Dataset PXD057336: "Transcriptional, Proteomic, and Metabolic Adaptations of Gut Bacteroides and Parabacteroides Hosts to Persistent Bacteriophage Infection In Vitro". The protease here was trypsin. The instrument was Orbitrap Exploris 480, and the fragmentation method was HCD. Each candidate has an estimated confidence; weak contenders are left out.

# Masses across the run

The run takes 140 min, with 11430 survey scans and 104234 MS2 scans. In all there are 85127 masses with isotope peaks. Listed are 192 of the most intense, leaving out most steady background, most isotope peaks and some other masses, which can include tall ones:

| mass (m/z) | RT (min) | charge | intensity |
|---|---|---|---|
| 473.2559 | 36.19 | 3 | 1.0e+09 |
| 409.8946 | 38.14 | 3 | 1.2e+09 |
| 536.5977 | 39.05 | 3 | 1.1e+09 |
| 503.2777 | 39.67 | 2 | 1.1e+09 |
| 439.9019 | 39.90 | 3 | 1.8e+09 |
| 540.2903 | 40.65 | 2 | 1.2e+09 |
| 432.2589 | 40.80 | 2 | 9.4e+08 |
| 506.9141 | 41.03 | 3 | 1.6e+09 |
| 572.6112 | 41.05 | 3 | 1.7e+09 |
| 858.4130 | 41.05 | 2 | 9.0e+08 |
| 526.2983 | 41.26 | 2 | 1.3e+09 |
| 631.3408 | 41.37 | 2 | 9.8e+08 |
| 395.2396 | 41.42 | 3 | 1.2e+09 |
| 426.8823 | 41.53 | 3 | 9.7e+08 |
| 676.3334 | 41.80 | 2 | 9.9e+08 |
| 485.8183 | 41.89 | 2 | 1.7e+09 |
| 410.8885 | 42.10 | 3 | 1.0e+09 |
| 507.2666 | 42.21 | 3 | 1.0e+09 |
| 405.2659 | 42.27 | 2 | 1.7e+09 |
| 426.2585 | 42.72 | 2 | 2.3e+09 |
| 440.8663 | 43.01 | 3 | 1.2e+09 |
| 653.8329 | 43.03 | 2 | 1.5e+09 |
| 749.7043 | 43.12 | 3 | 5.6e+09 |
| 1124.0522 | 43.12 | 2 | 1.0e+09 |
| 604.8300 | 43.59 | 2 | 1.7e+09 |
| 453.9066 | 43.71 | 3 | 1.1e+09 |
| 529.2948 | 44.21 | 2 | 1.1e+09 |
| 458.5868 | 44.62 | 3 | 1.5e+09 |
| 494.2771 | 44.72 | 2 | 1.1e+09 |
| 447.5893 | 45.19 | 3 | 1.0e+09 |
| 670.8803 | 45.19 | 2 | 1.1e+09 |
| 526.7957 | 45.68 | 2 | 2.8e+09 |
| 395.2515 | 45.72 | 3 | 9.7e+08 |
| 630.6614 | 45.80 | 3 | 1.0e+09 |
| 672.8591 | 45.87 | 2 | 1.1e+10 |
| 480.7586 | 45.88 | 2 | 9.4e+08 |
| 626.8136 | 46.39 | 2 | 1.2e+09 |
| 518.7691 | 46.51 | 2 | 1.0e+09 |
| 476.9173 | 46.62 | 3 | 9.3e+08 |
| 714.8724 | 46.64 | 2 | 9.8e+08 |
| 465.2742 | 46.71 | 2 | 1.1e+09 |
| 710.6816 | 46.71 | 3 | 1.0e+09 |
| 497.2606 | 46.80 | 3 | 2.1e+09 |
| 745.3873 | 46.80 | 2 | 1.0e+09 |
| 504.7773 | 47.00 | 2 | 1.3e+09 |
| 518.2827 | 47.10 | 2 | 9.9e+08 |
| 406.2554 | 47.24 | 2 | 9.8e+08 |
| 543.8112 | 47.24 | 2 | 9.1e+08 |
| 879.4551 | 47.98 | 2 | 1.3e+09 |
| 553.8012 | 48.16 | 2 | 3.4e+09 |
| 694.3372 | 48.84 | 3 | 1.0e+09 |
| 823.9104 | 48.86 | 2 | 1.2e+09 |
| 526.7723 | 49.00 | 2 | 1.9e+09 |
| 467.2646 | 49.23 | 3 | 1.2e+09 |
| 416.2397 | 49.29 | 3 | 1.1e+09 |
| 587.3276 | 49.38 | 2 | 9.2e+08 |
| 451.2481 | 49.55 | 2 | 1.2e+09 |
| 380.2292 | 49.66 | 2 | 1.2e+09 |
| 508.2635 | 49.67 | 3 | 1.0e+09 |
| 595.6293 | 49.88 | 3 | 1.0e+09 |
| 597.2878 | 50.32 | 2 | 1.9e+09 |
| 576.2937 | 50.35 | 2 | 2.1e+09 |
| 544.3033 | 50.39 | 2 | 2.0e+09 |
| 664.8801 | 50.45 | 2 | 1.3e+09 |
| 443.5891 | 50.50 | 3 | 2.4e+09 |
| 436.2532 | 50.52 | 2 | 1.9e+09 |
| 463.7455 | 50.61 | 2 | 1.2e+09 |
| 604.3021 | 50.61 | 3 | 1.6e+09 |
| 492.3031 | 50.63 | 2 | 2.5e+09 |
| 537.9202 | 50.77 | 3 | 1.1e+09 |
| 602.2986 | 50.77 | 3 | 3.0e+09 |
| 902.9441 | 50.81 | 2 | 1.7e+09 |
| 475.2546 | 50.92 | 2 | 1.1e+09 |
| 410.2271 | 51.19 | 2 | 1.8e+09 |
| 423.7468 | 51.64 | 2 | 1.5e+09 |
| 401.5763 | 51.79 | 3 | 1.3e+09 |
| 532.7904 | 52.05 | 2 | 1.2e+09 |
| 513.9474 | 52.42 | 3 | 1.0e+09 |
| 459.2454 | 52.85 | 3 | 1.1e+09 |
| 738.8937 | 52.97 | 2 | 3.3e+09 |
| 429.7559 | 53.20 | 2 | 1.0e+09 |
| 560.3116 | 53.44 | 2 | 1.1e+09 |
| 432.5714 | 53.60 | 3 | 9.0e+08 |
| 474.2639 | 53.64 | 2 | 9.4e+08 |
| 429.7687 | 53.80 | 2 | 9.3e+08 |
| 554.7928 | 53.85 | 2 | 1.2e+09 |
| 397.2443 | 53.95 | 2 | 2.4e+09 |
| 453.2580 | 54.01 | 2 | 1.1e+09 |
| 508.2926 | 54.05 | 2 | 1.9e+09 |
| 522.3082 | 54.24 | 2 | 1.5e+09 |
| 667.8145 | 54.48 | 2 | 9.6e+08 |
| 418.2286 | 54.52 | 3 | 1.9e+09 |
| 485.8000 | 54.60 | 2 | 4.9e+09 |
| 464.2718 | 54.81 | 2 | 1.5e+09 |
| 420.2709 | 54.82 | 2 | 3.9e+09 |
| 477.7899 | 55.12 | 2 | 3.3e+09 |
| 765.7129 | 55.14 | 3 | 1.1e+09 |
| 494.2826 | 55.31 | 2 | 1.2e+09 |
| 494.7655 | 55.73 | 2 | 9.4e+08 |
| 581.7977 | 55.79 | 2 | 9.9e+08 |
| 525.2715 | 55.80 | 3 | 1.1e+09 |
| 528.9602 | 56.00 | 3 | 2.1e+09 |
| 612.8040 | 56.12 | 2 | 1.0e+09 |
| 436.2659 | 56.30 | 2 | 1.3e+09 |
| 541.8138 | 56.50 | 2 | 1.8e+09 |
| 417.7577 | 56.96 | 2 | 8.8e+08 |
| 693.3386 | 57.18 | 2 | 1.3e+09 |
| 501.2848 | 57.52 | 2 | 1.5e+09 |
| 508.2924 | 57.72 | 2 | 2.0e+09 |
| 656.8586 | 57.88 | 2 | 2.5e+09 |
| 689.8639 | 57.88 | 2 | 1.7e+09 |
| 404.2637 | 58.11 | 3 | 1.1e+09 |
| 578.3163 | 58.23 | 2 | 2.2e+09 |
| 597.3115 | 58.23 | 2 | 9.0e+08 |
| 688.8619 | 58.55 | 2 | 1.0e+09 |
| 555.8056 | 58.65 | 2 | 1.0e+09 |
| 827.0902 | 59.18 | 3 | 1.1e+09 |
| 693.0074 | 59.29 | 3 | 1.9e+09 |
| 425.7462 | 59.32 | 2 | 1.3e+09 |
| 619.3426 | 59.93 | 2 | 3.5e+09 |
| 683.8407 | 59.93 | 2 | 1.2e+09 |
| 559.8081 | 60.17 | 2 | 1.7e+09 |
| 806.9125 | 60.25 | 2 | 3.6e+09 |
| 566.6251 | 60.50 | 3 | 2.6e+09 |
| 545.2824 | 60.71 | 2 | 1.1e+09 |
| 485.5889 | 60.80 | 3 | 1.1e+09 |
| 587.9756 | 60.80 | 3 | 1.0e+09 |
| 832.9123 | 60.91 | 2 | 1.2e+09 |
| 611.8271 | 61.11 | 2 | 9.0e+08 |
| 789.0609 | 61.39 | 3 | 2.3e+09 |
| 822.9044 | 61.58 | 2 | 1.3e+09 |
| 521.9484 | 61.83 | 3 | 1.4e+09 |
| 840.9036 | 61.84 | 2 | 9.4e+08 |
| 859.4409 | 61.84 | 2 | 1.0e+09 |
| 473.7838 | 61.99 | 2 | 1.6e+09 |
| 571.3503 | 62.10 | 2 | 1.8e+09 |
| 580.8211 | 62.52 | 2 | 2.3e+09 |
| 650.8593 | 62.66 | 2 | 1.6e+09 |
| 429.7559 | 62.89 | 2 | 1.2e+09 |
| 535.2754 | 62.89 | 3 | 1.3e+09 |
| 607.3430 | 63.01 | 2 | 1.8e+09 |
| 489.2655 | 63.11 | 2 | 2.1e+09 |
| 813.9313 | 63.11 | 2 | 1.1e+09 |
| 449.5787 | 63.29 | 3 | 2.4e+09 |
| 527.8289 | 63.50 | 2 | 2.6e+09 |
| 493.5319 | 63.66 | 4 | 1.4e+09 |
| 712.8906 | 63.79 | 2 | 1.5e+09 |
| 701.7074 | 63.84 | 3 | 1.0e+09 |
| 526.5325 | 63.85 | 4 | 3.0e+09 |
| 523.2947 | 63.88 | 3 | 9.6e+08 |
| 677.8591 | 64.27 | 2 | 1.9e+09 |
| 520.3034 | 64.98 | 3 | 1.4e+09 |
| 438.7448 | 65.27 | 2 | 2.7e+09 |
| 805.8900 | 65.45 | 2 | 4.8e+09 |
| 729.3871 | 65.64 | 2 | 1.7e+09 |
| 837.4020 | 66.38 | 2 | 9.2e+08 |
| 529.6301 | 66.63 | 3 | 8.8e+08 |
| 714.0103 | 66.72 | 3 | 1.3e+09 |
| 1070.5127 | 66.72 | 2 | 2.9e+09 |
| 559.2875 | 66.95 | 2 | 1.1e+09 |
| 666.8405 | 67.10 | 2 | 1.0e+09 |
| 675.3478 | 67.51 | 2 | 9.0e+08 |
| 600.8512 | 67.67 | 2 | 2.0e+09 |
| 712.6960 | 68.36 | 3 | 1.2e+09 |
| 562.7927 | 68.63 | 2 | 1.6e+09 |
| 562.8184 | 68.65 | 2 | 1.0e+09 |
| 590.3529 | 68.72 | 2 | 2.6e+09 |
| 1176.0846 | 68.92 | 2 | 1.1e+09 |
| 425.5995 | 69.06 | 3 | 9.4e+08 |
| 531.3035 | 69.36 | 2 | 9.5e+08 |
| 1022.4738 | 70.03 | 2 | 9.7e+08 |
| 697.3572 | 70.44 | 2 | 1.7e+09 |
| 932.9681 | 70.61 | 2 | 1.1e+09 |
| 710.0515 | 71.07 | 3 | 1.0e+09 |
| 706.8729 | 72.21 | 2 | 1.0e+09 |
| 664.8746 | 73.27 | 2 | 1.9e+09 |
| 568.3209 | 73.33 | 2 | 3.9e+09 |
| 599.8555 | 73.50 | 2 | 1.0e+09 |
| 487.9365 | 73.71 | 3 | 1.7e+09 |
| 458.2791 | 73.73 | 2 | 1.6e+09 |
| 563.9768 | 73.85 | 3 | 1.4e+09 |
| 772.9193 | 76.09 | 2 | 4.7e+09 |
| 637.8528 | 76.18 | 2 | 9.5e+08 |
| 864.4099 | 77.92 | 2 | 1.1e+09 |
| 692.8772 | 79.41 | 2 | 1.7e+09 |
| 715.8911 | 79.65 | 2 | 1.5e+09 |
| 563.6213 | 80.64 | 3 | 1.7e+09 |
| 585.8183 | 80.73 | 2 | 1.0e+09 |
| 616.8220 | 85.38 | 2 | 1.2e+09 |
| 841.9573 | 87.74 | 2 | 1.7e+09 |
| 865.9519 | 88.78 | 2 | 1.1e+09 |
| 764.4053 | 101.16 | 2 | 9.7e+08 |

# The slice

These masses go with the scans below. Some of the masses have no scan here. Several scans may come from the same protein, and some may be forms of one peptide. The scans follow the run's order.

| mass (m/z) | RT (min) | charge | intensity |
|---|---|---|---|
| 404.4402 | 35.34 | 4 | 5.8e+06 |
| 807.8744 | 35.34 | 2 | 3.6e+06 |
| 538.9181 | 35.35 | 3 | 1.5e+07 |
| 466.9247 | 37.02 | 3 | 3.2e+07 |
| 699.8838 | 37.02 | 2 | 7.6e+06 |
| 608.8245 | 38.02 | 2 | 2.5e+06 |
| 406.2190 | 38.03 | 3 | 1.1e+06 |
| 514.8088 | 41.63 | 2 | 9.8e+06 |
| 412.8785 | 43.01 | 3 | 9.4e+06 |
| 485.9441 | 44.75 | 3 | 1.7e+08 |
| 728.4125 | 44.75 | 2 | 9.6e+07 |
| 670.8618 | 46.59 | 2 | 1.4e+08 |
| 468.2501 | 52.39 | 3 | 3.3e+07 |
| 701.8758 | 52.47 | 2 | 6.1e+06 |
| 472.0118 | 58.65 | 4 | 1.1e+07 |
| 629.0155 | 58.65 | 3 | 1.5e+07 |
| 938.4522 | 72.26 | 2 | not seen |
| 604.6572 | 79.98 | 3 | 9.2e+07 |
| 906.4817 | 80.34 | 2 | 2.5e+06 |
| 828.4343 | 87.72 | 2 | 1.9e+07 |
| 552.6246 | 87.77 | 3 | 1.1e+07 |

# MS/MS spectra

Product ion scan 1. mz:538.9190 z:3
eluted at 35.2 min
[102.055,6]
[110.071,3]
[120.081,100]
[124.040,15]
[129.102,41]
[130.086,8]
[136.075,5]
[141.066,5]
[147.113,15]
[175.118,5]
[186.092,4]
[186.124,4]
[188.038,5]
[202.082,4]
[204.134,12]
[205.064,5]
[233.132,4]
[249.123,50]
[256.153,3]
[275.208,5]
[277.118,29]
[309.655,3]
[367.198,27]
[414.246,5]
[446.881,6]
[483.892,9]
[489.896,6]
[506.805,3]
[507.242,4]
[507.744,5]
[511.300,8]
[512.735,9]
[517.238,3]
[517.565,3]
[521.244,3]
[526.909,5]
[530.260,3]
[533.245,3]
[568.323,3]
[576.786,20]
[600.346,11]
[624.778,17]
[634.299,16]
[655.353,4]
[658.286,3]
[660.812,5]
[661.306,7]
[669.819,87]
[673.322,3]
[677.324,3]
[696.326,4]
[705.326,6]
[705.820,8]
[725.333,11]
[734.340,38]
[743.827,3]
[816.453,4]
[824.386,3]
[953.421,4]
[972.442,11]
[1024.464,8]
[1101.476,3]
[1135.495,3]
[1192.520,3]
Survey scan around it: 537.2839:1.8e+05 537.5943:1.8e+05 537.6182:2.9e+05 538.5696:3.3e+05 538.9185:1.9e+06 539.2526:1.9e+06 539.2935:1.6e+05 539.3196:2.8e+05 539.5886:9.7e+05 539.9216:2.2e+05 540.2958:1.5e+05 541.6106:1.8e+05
Candidate sequences:
#1 FEADKAEREGDYGK, high
Peaks accounted for:
120.08,immonium F
669.82,y(12)++
249.12,a(2)
129.10,y(1)-H2O
734.34,y(13)++
277.12,b(2)
367.20,y(3)
576.79,y(10)++
624.78,b(11)++
634.30,y(11)++
147.11,y(1)
204.13,y(2)
725.33,y(13)-H2O++
512.74,y(9)++
1024.46,y(9)
130.09,y(1)-NH3
661.31,y(12)-NH3++
102.06,immonium E
446.88,y(12)+++
489.90,y(13)+++
136.08,immonium Y
660.81,y(12)-H2O++
186.12,y(2)-H2O
533.25,parent-NH3+++
824.39,y(7)

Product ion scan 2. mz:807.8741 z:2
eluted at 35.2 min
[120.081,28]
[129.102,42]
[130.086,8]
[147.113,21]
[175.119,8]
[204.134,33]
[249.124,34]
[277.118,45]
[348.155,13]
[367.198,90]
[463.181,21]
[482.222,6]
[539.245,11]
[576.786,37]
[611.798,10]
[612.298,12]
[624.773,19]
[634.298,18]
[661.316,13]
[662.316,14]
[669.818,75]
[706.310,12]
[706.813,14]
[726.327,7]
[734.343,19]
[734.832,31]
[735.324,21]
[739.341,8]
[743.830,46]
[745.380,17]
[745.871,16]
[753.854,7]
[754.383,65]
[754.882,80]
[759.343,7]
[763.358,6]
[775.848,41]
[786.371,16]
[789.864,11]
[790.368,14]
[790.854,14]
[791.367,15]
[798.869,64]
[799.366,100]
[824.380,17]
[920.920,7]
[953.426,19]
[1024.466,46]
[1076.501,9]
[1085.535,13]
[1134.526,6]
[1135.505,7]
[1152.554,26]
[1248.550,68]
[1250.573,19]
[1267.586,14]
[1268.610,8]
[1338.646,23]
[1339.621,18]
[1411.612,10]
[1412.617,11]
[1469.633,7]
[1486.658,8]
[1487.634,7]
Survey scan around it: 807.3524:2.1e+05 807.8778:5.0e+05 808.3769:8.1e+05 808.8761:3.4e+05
The same neutral mass as scan 1, in a different charge state and at about the same time. The peaks in common include that scan's y(2), y(3), y(7), y(9), y(10)++, y(11)++, y(12)++ and y(13)++.
Candidate sequences:
#1 FEADKAEREGDYGK, high
Peaks accounted for:
799.37,parent-NH3++
367.20,y(3)
669.82,y(12)++
1248.55,b(11)
798.87,parent-H2O++
1024.47,y(9)
277.12,b(2)
129.10,y(1)-H2O
576.79,y(10)++
249.12,a(2)
204.13,y(2)
120.08,immonium F
1152.55,y(10)
1338.65,y(12)
463.18,b(4)
147.11,y(1)
734.34,y(13)++
953.43,y(8)
624.77,b(11)++
1250.57,y(11)-NH3
634.30,y(11)++
824.38,y(7)
791.37,b(7)
662.32,b(6)
706.81,b(12)++ isotope
1267.59,y(11)
348.16,b(3)
706.31,b(12)++
539.25,y(5)
1412.62,b(12) isotope
1411.61,b(12)
1076.50,b(9)
130.09,y(1)-NH3
763.36,a(7)
482.22,y(4)

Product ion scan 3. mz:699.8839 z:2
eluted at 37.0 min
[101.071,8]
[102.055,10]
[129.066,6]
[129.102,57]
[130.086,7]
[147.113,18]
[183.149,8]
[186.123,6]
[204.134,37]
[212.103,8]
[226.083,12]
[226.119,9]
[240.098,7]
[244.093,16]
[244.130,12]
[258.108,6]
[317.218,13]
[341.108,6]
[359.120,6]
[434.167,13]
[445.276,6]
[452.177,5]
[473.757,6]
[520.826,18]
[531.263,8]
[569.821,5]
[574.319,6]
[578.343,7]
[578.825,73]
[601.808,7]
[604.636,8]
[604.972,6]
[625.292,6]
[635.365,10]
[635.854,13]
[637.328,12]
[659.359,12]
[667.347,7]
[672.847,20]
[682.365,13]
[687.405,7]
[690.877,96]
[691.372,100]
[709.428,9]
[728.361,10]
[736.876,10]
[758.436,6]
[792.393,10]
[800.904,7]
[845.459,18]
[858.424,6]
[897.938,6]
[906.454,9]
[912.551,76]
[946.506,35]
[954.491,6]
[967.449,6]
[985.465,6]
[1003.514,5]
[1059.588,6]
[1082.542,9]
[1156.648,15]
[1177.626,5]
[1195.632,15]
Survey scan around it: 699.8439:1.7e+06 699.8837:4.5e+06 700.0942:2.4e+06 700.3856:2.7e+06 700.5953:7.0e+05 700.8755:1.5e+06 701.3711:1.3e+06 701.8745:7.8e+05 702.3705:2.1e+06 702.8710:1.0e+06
Candidate sequences:
#1 ENDKPKLEQIGK, high
Peaks accounted for:
691.37,parent-NH3++
690.88,parent-H2O++
912.55,y(8)
129.10,y(1)-H2O
204.13,y(2)
520.83,y(9)++
147.11,y(1)
244.09,b(2)
1195.63,b(10)
317.22,y(3)
226.08,b(2)-H2O
244.13,int(DK)
635.37,y(11)++
102.06,a(1)
709.43,int(PKLEQI)
1082.54,b(9)
101.07,immonium Q
130.09,y(1)-NH3
578.34,y(10)++
240.10,int(EQ-H2O)
687.41,y(6)
359.12,b(3)
341.11,b(3)-H2O
186.12,y(2)-H2O
445.28,y(4)
574.32,y(5)
258.11,int(EQ)
954.49,b(8)
569.82,y(10)-NH3++
1177.63,b(10)-H2O

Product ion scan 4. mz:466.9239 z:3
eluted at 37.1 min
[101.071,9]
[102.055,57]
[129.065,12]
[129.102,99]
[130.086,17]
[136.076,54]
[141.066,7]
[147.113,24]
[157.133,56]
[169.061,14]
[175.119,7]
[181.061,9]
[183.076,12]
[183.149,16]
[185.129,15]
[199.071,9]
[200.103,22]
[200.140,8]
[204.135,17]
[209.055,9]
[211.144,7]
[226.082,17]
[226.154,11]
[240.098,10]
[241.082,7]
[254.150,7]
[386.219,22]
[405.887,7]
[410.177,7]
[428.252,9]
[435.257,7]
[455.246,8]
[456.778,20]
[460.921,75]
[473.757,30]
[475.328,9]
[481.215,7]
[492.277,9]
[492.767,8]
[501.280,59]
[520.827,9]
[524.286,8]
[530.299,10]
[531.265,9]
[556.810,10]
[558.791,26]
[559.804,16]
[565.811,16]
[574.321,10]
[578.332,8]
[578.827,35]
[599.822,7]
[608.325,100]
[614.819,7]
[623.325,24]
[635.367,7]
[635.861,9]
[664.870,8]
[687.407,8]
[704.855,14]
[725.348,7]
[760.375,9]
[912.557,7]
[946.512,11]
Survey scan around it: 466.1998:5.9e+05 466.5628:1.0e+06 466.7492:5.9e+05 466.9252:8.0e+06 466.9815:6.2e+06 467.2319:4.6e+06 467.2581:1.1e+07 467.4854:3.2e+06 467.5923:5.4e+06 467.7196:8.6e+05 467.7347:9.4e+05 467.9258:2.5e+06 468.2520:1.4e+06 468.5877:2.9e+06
The same neutral mass as scan 3, at another charge and at about the same time. The peaks in common include scan 3's y(1), y(2), y(5), y(6), y(8), y(9)++, y(10)++ and y(11)++.
Candidate sequences:
#1 ENDKPKLEQIGK, high
Peaks accounted for:
129.10,y(1)-H2O
460.92,parent-H2O+++
102.06,a(1)
147.11,y(1)
456.78,y(8)++
130.09,y(1)-NH3
226.08,b(2)-H2O
204.14,y(2)
574.32,y(5)
428.25,y(4)-NH3
520.83,y(9)++
101.07,immonium Q
578.33,y(10)++
687.41,y(6)
912.56,y(8)
635.37,y(11)++

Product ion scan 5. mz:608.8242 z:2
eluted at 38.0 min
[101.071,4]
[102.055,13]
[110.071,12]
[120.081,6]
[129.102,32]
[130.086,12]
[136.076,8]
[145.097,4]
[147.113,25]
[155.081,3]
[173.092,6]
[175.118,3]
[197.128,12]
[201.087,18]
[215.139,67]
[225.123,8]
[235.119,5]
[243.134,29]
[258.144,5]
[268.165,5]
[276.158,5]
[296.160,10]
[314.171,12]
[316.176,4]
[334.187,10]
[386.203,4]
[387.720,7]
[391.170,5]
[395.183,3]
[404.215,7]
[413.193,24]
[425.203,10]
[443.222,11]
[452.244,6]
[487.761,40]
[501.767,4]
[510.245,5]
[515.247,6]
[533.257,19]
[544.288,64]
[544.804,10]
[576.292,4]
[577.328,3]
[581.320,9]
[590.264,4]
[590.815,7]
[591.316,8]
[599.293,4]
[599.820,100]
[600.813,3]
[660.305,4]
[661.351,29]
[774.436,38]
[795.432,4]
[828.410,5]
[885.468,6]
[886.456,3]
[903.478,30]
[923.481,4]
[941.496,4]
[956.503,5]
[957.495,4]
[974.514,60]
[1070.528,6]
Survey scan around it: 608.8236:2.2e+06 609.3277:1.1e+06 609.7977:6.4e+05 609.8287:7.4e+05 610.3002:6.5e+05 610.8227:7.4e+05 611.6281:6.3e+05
Candidate sequences:
#1 ELAELKEQEK, high
Peaks accounted for:
599.82,parent-H2O++
215.14,a(2)
974.51,y(8)
487.76,y(8)++
774.44,y(6)
129.10,y(1)-H2O
903.48,y(7)
243.13,b(2)
661.35,y(5)
147.11,y(1)
533.26,y(4)
201.09,int(AE)
102.06,a(1)
314.17,b(3)
130.09,y(1)-NH3
334.19,b(6)-NH3++
296.16,b(3)-H2O
425.20,b(4)-H2O
225.12,b(2)-H2O
404.22,y(3)
387.72,y(6)++
452.24,y(7)++
173.09,int(AE-CO)
515.25,y(4)-H2O
1070.53,b(9)
885.47,y(7)-H2O
276.16,y(2)
956.50,y(8)-H2O
258.14,y(2)-H2O
386.20,y(3)-H2O
923.48,b(8)-H2O
941.50,b(8)
101.07,immonium Q
795.43,b(7)-H2O
957.50,y(8)-NH3
886.46,y(7)-NH3

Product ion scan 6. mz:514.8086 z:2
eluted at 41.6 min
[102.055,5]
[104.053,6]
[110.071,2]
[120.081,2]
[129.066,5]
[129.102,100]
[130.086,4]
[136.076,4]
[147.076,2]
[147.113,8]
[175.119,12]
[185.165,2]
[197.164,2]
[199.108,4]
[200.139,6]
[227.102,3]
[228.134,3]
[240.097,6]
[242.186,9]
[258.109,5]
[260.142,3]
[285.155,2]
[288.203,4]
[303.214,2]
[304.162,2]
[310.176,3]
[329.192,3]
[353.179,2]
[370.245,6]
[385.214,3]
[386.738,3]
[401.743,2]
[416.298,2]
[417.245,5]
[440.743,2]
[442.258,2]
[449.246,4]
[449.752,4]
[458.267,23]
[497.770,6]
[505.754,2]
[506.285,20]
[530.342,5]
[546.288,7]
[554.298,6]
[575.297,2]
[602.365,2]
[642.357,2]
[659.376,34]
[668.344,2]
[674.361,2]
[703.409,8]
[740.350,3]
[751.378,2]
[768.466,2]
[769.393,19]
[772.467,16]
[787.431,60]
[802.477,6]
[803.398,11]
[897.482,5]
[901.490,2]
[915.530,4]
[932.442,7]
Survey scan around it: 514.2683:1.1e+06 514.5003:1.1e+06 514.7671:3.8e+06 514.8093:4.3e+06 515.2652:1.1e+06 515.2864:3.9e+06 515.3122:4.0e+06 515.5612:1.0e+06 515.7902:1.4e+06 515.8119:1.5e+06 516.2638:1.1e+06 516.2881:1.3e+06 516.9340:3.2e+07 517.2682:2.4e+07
Candidate sequences:
#1 IKQLEIER, high
Peaks accounted for:
787.43,y(6)
659.38,y(5)
458.27,y(7)++
175.12,y(1)
242.19,b(2)
546.29,y(4)
370.25,b(3)
102.06,immonium E
417.25,y(3)
449.75,y(7)-NH3++
915.53,y(7)
385.21,y(6)-H2O++
304.16,y(2)

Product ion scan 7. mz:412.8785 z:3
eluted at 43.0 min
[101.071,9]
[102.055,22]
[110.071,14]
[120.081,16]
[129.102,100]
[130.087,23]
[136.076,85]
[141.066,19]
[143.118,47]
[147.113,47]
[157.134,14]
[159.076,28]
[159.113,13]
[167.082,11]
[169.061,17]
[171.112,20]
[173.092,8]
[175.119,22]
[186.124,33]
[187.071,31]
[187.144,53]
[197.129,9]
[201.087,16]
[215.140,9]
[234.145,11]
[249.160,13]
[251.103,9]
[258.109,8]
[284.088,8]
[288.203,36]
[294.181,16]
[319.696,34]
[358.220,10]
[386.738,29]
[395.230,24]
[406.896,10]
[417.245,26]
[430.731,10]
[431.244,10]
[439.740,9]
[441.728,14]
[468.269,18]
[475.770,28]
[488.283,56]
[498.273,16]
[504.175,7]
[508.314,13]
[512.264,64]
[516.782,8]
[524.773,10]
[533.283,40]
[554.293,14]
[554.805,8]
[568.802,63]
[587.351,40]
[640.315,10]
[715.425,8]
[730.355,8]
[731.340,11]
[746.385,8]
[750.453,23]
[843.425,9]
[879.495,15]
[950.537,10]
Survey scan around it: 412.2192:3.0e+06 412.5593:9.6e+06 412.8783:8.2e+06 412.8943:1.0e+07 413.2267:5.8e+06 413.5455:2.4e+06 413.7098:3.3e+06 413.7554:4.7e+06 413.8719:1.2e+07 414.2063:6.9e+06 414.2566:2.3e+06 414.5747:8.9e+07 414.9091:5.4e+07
Candidate sequences:
#1 EGDYGKVAEIR, high
Peaks accounted for:
136.08,immonium Y
488.28,y(4)
587.35,y(5)
288.20,y(2)
187.07,b(2)
386.74,y(7)++
159.08,a(2)
417.25,y(3)
175.12,y(1)
102.06,a(1)
468.27,y(8)++
169.06,b(2)-H2O
294.18,y(5)++
554.29,y(10)++
731.34,b(7)-H2O
516.78,y(9)-H2O++
284.09,b(3)-H2O
504.18,b(5)-H2O
Apparently also in the isolation window: VADAENKITFK [z=3] - y(1) 147.11, b(2) 171.11, y(3) 395.23, y(4) 508.31, y(6) 750.45, y(7) 879.50, y(8) 950.54

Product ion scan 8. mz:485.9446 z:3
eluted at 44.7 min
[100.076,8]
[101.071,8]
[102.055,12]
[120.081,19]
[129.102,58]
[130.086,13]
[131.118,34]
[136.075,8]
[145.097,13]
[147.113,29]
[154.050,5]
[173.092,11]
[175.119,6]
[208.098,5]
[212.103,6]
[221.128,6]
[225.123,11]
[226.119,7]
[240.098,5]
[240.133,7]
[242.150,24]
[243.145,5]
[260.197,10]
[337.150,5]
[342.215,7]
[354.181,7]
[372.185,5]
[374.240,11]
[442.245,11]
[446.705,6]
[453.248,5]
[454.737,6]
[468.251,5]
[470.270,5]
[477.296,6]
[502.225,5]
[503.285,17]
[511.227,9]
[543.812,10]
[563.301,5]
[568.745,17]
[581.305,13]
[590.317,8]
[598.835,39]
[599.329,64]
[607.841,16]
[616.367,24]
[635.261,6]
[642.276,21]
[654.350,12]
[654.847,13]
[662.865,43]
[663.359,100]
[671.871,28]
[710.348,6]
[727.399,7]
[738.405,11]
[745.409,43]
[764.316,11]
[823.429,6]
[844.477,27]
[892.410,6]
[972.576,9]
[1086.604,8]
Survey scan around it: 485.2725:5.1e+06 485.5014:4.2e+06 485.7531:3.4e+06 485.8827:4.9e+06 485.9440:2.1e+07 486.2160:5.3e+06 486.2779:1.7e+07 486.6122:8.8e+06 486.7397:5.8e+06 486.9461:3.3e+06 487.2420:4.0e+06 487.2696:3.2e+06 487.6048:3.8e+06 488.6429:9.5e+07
Candidate sequences:
#1 IQQNKVEIENLK, high
Peaks accounted for:
663.36,y(11)-NH3++
129.10,y(1)-H2O
662.87,y(11)-H2O++
745.41,y(6)
598.84,y(10)-H2O++
147.11,y(1)
671.87,y(11)++
844.48,y(7)
616.37,y(5)
242.15,b(2)
503.29,y(4)
607.84,y(10)++
130.09,y(1)-NH3
102.06,immonium E
374.24,y(3)
225.12,b(2)-NH3
260.20,y(2)
543.81,y(9)++
972.58,y(8)
101.07,immonium Q
727.40,y(6)-H2O
342.22,a(3)
823.43,b(7)-NH3
470.27,int(QNKV)
243.15,int(NK)

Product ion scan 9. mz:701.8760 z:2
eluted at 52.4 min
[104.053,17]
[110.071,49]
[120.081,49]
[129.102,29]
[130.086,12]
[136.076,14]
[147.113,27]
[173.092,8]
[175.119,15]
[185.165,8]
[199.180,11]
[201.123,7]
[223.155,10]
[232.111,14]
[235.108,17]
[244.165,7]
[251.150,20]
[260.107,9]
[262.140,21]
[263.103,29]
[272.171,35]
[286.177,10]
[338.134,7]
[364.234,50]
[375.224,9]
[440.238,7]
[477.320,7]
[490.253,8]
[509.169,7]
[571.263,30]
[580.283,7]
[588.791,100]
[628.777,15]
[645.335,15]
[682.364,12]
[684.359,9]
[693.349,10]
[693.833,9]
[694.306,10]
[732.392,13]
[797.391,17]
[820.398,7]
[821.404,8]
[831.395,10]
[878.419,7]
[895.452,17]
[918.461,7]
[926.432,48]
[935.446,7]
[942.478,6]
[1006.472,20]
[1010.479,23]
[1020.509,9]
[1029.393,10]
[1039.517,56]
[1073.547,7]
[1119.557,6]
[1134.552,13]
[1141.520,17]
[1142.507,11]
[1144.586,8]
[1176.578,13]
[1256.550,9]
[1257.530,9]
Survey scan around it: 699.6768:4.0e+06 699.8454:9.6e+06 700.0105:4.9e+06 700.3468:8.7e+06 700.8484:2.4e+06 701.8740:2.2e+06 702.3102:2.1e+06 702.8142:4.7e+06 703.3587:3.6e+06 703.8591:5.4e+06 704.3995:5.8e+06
Candidate sequences:
#1 LLHLEDELHQR, high
Peaks accounted for:
588.79,y(9)++
1039.52,y(8)
364.23,b(3)
110.07,immonium H
926.43,y(7)
797.39,y(6)
645.34,y(10)++
175.12,y(1)
1176.58,y(9)
682.36,y(5)
199.18,a(2)
440.24,y(3)
477.32,b(4)
580.28,y(9)-NH3++
Apparently also in the isolation window: FDMDYNKDIDK [z=2] - y(1) 147.11, y(2) 262.14, b(2) 263.10, y(3) 375.22, y(4) 490.25, b(4) 509.17, y(6) 732.39, y(7) 895.45, y(8) 1010.48, b(8) 1029.39, y(9) 1141.52, y(10) 1256.55

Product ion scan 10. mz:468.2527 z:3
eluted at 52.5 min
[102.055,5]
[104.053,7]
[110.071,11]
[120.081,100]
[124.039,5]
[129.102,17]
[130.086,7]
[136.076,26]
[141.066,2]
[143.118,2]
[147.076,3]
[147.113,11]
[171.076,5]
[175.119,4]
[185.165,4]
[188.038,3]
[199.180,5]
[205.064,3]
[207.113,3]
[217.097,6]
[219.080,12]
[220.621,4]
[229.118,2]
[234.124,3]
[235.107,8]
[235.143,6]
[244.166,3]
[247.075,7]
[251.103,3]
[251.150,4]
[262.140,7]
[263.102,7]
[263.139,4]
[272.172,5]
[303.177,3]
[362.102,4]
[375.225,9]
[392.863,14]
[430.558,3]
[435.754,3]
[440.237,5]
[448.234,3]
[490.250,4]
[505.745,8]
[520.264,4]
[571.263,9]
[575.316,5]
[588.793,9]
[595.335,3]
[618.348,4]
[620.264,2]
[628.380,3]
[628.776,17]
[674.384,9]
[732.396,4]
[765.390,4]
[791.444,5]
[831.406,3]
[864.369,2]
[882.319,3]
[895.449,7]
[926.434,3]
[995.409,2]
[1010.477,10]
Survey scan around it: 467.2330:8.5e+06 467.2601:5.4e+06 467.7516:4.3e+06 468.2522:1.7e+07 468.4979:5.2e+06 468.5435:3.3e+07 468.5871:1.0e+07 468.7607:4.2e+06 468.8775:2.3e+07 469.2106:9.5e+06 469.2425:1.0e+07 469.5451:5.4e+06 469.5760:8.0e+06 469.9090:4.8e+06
The same neutral mass as scan 9, at another charge and at about the same time. Recurring here: scan 9's y(1), y(3), y(7) and y(9)++.
Candidate sequences:
#1 LLHLEDELHQR, fairly high
Peaks accounted for:
392.86,y(9)+++
110.07,immonium H
588.79,y(9)++
440.24,y(3)
102.06,immonium E
199.18,a(2)
175.12,y(1)
520.26,y(8)++
220.62,y(3)++
303.18,y(2)
926.43,y(7)
430.56,y(10)+++
Apparently also in the isolation window: FDMDYNKDIDK [z=3] - y(1) 147.11, y(2) 262.14, b(2) 263.10, y(3) 375.23, y(4) 490.25, y(5) 618.35, y(7) 895.45, y(8) 1010.48

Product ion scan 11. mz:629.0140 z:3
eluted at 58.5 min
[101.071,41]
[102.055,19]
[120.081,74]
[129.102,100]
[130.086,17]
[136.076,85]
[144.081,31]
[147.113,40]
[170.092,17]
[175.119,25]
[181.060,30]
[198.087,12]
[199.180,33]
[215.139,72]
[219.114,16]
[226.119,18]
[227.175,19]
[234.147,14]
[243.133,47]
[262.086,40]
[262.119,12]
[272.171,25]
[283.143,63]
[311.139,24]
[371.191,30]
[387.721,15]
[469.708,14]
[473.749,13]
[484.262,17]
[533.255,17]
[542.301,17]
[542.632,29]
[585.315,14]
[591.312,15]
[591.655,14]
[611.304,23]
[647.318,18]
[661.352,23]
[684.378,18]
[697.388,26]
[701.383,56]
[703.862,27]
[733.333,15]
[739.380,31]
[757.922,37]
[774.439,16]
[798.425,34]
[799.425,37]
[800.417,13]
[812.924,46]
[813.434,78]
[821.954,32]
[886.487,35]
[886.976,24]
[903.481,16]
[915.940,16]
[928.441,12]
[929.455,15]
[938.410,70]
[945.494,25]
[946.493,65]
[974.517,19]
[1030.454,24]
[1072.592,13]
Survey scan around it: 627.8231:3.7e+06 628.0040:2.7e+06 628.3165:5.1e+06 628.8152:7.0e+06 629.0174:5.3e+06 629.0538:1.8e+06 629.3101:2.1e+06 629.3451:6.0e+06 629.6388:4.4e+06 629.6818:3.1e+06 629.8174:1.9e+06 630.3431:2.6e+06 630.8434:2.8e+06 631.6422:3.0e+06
Compared with scan 5, the neutral mass is about 668.39 Da heavier. The peaks in common include scan 5's y(1), y(4), y(5), y(6), y(6)++, y(7) and y(8). Shifted by that mass, divided by the ion's charge: scan 5's y(8)++ to 821.95 (y(14)++ here).
Candidate sequences:
#1 LEQIGKELAELKEQEK, high
Peaks accounted for:
129.10,y(1)-H2O
813.43,y(14)-NH3++
215.14,a(2)
701.38,y(12)++
243.13,b(2)
101.07,immonium Q
147.11,y(1)
757.92,y(13)++
886.49,y(15)++
798.43,b(7)
821.95,y(14)++
371.19,b(3)
661.35,y(5)
102.06,immonium E
974.52,y(8)
533.26,y(4)
130.09,y(1)-NH3
774.44,y(6)
903.48,y(7)
387.72,y(6)++

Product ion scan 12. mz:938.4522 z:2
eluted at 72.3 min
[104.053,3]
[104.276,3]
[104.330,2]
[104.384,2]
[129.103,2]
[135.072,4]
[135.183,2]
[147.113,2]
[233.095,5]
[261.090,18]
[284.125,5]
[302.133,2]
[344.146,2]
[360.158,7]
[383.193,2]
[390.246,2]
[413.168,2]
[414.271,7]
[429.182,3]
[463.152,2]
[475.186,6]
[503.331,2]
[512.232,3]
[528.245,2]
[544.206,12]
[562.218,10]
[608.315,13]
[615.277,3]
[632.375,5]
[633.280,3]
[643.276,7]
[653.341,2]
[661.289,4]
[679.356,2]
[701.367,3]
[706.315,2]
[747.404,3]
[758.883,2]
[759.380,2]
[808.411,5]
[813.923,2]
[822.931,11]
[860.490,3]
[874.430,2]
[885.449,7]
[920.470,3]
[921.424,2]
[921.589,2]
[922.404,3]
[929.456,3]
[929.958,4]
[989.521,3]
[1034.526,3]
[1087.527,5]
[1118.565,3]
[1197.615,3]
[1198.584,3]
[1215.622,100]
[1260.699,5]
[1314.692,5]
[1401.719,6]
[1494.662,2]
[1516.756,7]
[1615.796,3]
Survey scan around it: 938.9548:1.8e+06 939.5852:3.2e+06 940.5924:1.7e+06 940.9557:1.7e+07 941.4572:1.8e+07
Candidate sequences:
#1 MEVDSVPEELDEISRK, high
Peaks accounted for:
1215.62,y(10)
261.09,b(2)
608.32,y(10)++
544.21,b(5)-H2O
562.22,b(5)
643.28,b(6)-H2O
360.16,b(3)
1516.76,y(13)
475.19,b(4)
1401.72,y(12)
808.41,y(14)++
1314.69,y(11)
632.38,y(5)
233.10,a(2)
284.13,int(VDS-H2O)
929.96,parent-H2O++ isotope
661.29,b(6)
701.37,y(12)++
104.05,immonium M
989.52,y(8)
929.46,parent-H2O++
860.49,y(7)
747.40,y(6)
1197.62,y(10)-H2O
1198.58,y(10)-NH3
1118.57,y(9)
1615.80,y(14)
302.13,int(VDS)
759.38,y(13)++ isotope
390.25,y(3)
129.10,y(1)-H2O
758.88,y(13)++
344.15,int(EVD)
147.11,y(1)
503.33,y(4)

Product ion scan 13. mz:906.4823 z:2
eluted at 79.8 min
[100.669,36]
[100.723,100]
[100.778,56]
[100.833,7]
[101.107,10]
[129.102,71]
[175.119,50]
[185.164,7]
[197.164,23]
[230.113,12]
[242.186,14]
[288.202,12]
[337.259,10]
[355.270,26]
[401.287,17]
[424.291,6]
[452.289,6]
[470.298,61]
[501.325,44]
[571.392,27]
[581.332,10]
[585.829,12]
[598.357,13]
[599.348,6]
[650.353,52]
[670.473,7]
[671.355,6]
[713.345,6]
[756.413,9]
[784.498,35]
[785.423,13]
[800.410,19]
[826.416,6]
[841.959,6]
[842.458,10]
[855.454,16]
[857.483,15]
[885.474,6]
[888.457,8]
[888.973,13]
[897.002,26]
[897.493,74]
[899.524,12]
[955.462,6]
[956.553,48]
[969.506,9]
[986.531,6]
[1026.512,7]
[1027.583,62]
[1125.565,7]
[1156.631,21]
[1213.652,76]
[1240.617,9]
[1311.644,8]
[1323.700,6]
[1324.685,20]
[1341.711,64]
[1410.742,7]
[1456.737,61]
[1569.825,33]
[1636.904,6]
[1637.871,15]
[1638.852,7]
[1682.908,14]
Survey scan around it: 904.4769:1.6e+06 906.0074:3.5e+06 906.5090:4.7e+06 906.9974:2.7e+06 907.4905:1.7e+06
Candidate sequences:
#1 VIGQDEAIEAVADAVRR, high
Peaks accounted for:
897.49,parent-H2O++
650.35,y(12)++
175.12,y(1)
501.33,y(4)
800.41,y(15)++
1637.87,b(16)
857.48,y(8)
242.19,a(3)
585.83,y(11)++
969.51,y(9)-NH3
1311.64,b(13)
185.16,a(2)
1026.51,b(10)
1125.57,b(11)
955.46,b(9)
826.42,b(8)
713.35,b(7)
986.53,y(9)
Apparently also in the isolation window: KLLDQGEAGDNVGLLLR [z=2] - y(2) 288.20, b(3) 355.27, y(3) 401.29, b(4) 470.30, y(5) 571.39, b(5) 598.36, y(7) 784.50, b(8) 855.45, y(8) 899.52, y(9) 956.55, y(10) 1027.58, y(11) 1156.63, y(12) 1213.65, b(12) 1240.62, y(13) 1341.71, y(14) 1456.74, y(15) 1569.83, y(16) 1682.91

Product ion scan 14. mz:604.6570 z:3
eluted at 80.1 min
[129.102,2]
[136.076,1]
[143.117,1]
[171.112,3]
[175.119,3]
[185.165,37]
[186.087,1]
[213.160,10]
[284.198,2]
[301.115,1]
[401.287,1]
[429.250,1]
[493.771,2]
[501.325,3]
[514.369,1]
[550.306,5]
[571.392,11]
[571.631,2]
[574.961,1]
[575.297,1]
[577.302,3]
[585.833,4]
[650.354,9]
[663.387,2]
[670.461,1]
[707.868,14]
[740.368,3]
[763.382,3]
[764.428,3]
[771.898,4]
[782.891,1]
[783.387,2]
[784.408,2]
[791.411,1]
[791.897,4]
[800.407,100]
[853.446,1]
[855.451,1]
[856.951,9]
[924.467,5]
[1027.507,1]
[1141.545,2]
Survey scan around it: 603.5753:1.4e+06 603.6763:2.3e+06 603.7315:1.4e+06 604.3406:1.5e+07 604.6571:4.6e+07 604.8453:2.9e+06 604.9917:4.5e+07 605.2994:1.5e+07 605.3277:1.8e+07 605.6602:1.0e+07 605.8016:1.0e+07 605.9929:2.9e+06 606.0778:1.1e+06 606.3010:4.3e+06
The same neutral mass as scan 13, in a different charge state and at about the same time. Shared peaks include that scan's y(1), y(4), y(11)++, y(12)++ and y(15)++.
Candidate sequences:
#1 VIGQDEAIEAVADAVRR, high
Peaks accounted for:
800.41,y(15)++
185.17,a(2)
707.87,y(13)++
213.16,b(2)
650.35,y(12)++
856.95,y(16)++
585.83,y(11)++
791.90,y(15)-NH3++
771.90,y(14)++
501.33,y(4)
171.11,int(IG)
763.38,y(14)-NH3++
175.12,y(1)
493.77,y(9)++
143.12,int(IG-CO)
186.09,int(GQ)
301.12,int(GQD)
429.25,y(8)++

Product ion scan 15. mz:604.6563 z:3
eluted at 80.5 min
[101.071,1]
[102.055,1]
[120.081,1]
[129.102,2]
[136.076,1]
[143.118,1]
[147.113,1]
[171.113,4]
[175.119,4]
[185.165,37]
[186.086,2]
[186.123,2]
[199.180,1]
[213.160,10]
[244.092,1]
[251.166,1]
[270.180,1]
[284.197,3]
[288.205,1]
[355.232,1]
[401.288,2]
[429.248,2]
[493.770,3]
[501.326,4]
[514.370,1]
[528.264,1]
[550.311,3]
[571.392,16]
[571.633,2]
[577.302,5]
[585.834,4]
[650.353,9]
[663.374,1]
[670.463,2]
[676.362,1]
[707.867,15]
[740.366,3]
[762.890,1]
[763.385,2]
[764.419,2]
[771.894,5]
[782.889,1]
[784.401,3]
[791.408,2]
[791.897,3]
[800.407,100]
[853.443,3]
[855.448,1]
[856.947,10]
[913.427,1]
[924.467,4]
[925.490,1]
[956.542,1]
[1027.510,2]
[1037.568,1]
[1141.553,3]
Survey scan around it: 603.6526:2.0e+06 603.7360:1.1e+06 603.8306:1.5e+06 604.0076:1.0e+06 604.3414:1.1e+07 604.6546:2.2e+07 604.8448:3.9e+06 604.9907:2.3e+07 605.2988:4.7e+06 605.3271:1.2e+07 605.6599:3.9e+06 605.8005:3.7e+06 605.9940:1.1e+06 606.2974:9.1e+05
Same precursor as scan 14 and at about the same time. Shared peaks include scan 14's y(8)++, y(9)++, y(11)++, y(12)++, y(13)++, y(14)++, y(15)++ and y(16)++.
Candidate sequences:
#1 VIGQDEAIEAVADAVRR, high
Peaks accounted for:
800.41,y(15)++
185.17,a(2)
707.87,y(13)++
213.16,b(2)
856.95,y(16)++
650.35,y(12)++
771.89,y(14)++
585.83,y(11)++
175.12,y(1)
501.33,y(4)
171.11,int(IG)
791.90,y(15)-NH3++
550.31,y(10)++
493.77,y(9)++
763.39,y(14)-NH3++
429.25,y(8)++
186.09,int(GQ)
571.63,y(16)+++
791.41,y(15)-H2O++
101.07,immonium Q
244.09,int(QD)
762.89,y(14)-H2O++
270.18,b(3)
143.12,int(IG-CO)
102.06,immonium E
251.17,y(4)++

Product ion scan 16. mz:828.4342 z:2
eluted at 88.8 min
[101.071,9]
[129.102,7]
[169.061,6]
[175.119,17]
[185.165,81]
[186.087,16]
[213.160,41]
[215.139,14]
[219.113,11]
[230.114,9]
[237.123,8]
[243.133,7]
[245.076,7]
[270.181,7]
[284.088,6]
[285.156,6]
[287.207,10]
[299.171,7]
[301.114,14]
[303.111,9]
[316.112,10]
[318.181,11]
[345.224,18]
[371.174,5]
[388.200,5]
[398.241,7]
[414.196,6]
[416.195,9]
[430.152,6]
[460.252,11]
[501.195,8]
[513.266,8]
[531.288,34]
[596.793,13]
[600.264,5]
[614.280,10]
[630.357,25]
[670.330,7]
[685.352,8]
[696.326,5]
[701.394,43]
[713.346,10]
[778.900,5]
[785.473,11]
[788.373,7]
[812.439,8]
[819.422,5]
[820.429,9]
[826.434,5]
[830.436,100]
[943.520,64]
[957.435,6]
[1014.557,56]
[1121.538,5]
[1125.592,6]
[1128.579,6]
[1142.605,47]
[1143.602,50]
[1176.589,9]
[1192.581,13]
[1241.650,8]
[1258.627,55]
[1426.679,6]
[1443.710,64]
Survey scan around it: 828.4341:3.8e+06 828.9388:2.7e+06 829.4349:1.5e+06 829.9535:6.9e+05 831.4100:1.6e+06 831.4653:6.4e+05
Relative to scan 15, the neutral mass is about 156.09 Da lighter. Recurring here: that scan's b(2), b(3) and y(1). Moved by the same mass, divided by the ion's charge: scan 15's y(4) to 345.22 (y(3) here), y(16)++ to 778.90 (y(15)++ here).
Candidate sequences:
#1 VIGQDEAIEAVADAVR, high
Peaks accounted for:
830.44,y(8)
185.17,a(2)
1443.71,y(14)
943.52,y(9)
1014.56,y(10)
1258.63,y(12)
1143.60,y(11)
701.39,y(7)
213.16,b(2)
531.29,y(5)
630.36,y(6)
345.22,y(3)
175.12,y(1)
186.09,int(GQ)
215.14,int(IE-CO)
301.11,int(GQD)
460.25,y(4)
713.35,b(7)
316.11,int(DEA)
101.07,immonium Q
685.35,a(7)
513.27,b(5)
270.18,b(3)
243.13,int(IE)
299.17,int(IGQ)
398.24,b(4)
245.08,int(DE)
414.20,int(IGQD)
1426.68,y(14)-NH3
819.42,parent-H2O++
778.90,y(15)++
696.33,b(7)-NH3
826.43,b(8)

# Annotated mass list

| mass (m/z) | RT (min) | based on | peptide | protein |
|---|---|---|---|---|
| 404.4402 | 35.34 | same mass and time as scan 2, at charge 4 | FEADKAEREGDYGK | clpB |
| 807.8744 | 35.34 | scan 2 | FEADKAEREGDYGK | clpB |
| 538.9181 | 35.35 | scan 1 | FEADKAEREGDYGK | clpB |
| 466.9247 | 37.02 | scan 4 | ENDKPKLEQIGK | clpB |
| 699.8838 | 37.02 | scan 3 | ENDKPKLEQIGK | clpB |
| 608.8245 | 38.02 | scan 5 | ELAELKEQEK | clpB |
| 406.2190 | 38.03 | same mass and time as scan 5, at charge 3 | ELAELKEQEK | clpB |
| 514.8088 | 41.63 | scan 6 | IKQLEIER | clpB |
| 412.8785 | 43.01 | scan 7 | EGDYGKVAEIR | clpB |
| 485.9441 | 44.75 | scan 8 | IQQNKVEIENLK | clpB |
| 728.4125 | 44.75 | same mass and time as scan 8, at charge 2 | IQQNKVEIENLK | clpB |
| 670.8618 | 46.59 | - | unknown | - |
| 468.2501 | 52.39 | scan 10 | LLHLEDELHQR | clpB |
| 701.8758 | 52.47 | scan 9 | LLHLEDELHQR | clpB |
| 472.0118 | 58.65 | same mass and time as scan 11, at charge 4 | LEQIGKELAELKEQEK | clpB |
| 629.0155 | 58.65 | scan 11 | LEQIGKELAELKEQEK | clpB |
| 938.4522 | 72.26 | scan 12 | MEVDSVPEELDEISRK | clpB |
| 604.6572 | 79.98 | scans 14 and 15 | VIGQDEAIEAVADAVRR | clpB |
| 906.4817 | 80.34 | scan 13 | VIGQDEAIEAVADAVRR | clpB |
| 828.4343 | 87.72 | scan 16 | VIGQDEAIEAVADAVR | clpB |
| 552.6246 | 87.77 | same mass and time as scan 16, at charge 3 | VIGQDEAIEAVADAVR | clpB |

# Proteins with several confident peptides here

- Scans 1, 2, 3, 4, 5, 6, 7, 8, 9, 10, 11, 12, 13, 14, 15 and 16: 11 peptides of Chaperone protein ClpB (clpB, A0A3E4KXN7, Bacteroides intestinalis). These scans cover residues 401-424, 430-451, 467-497 and 557-584 of its 862 residues.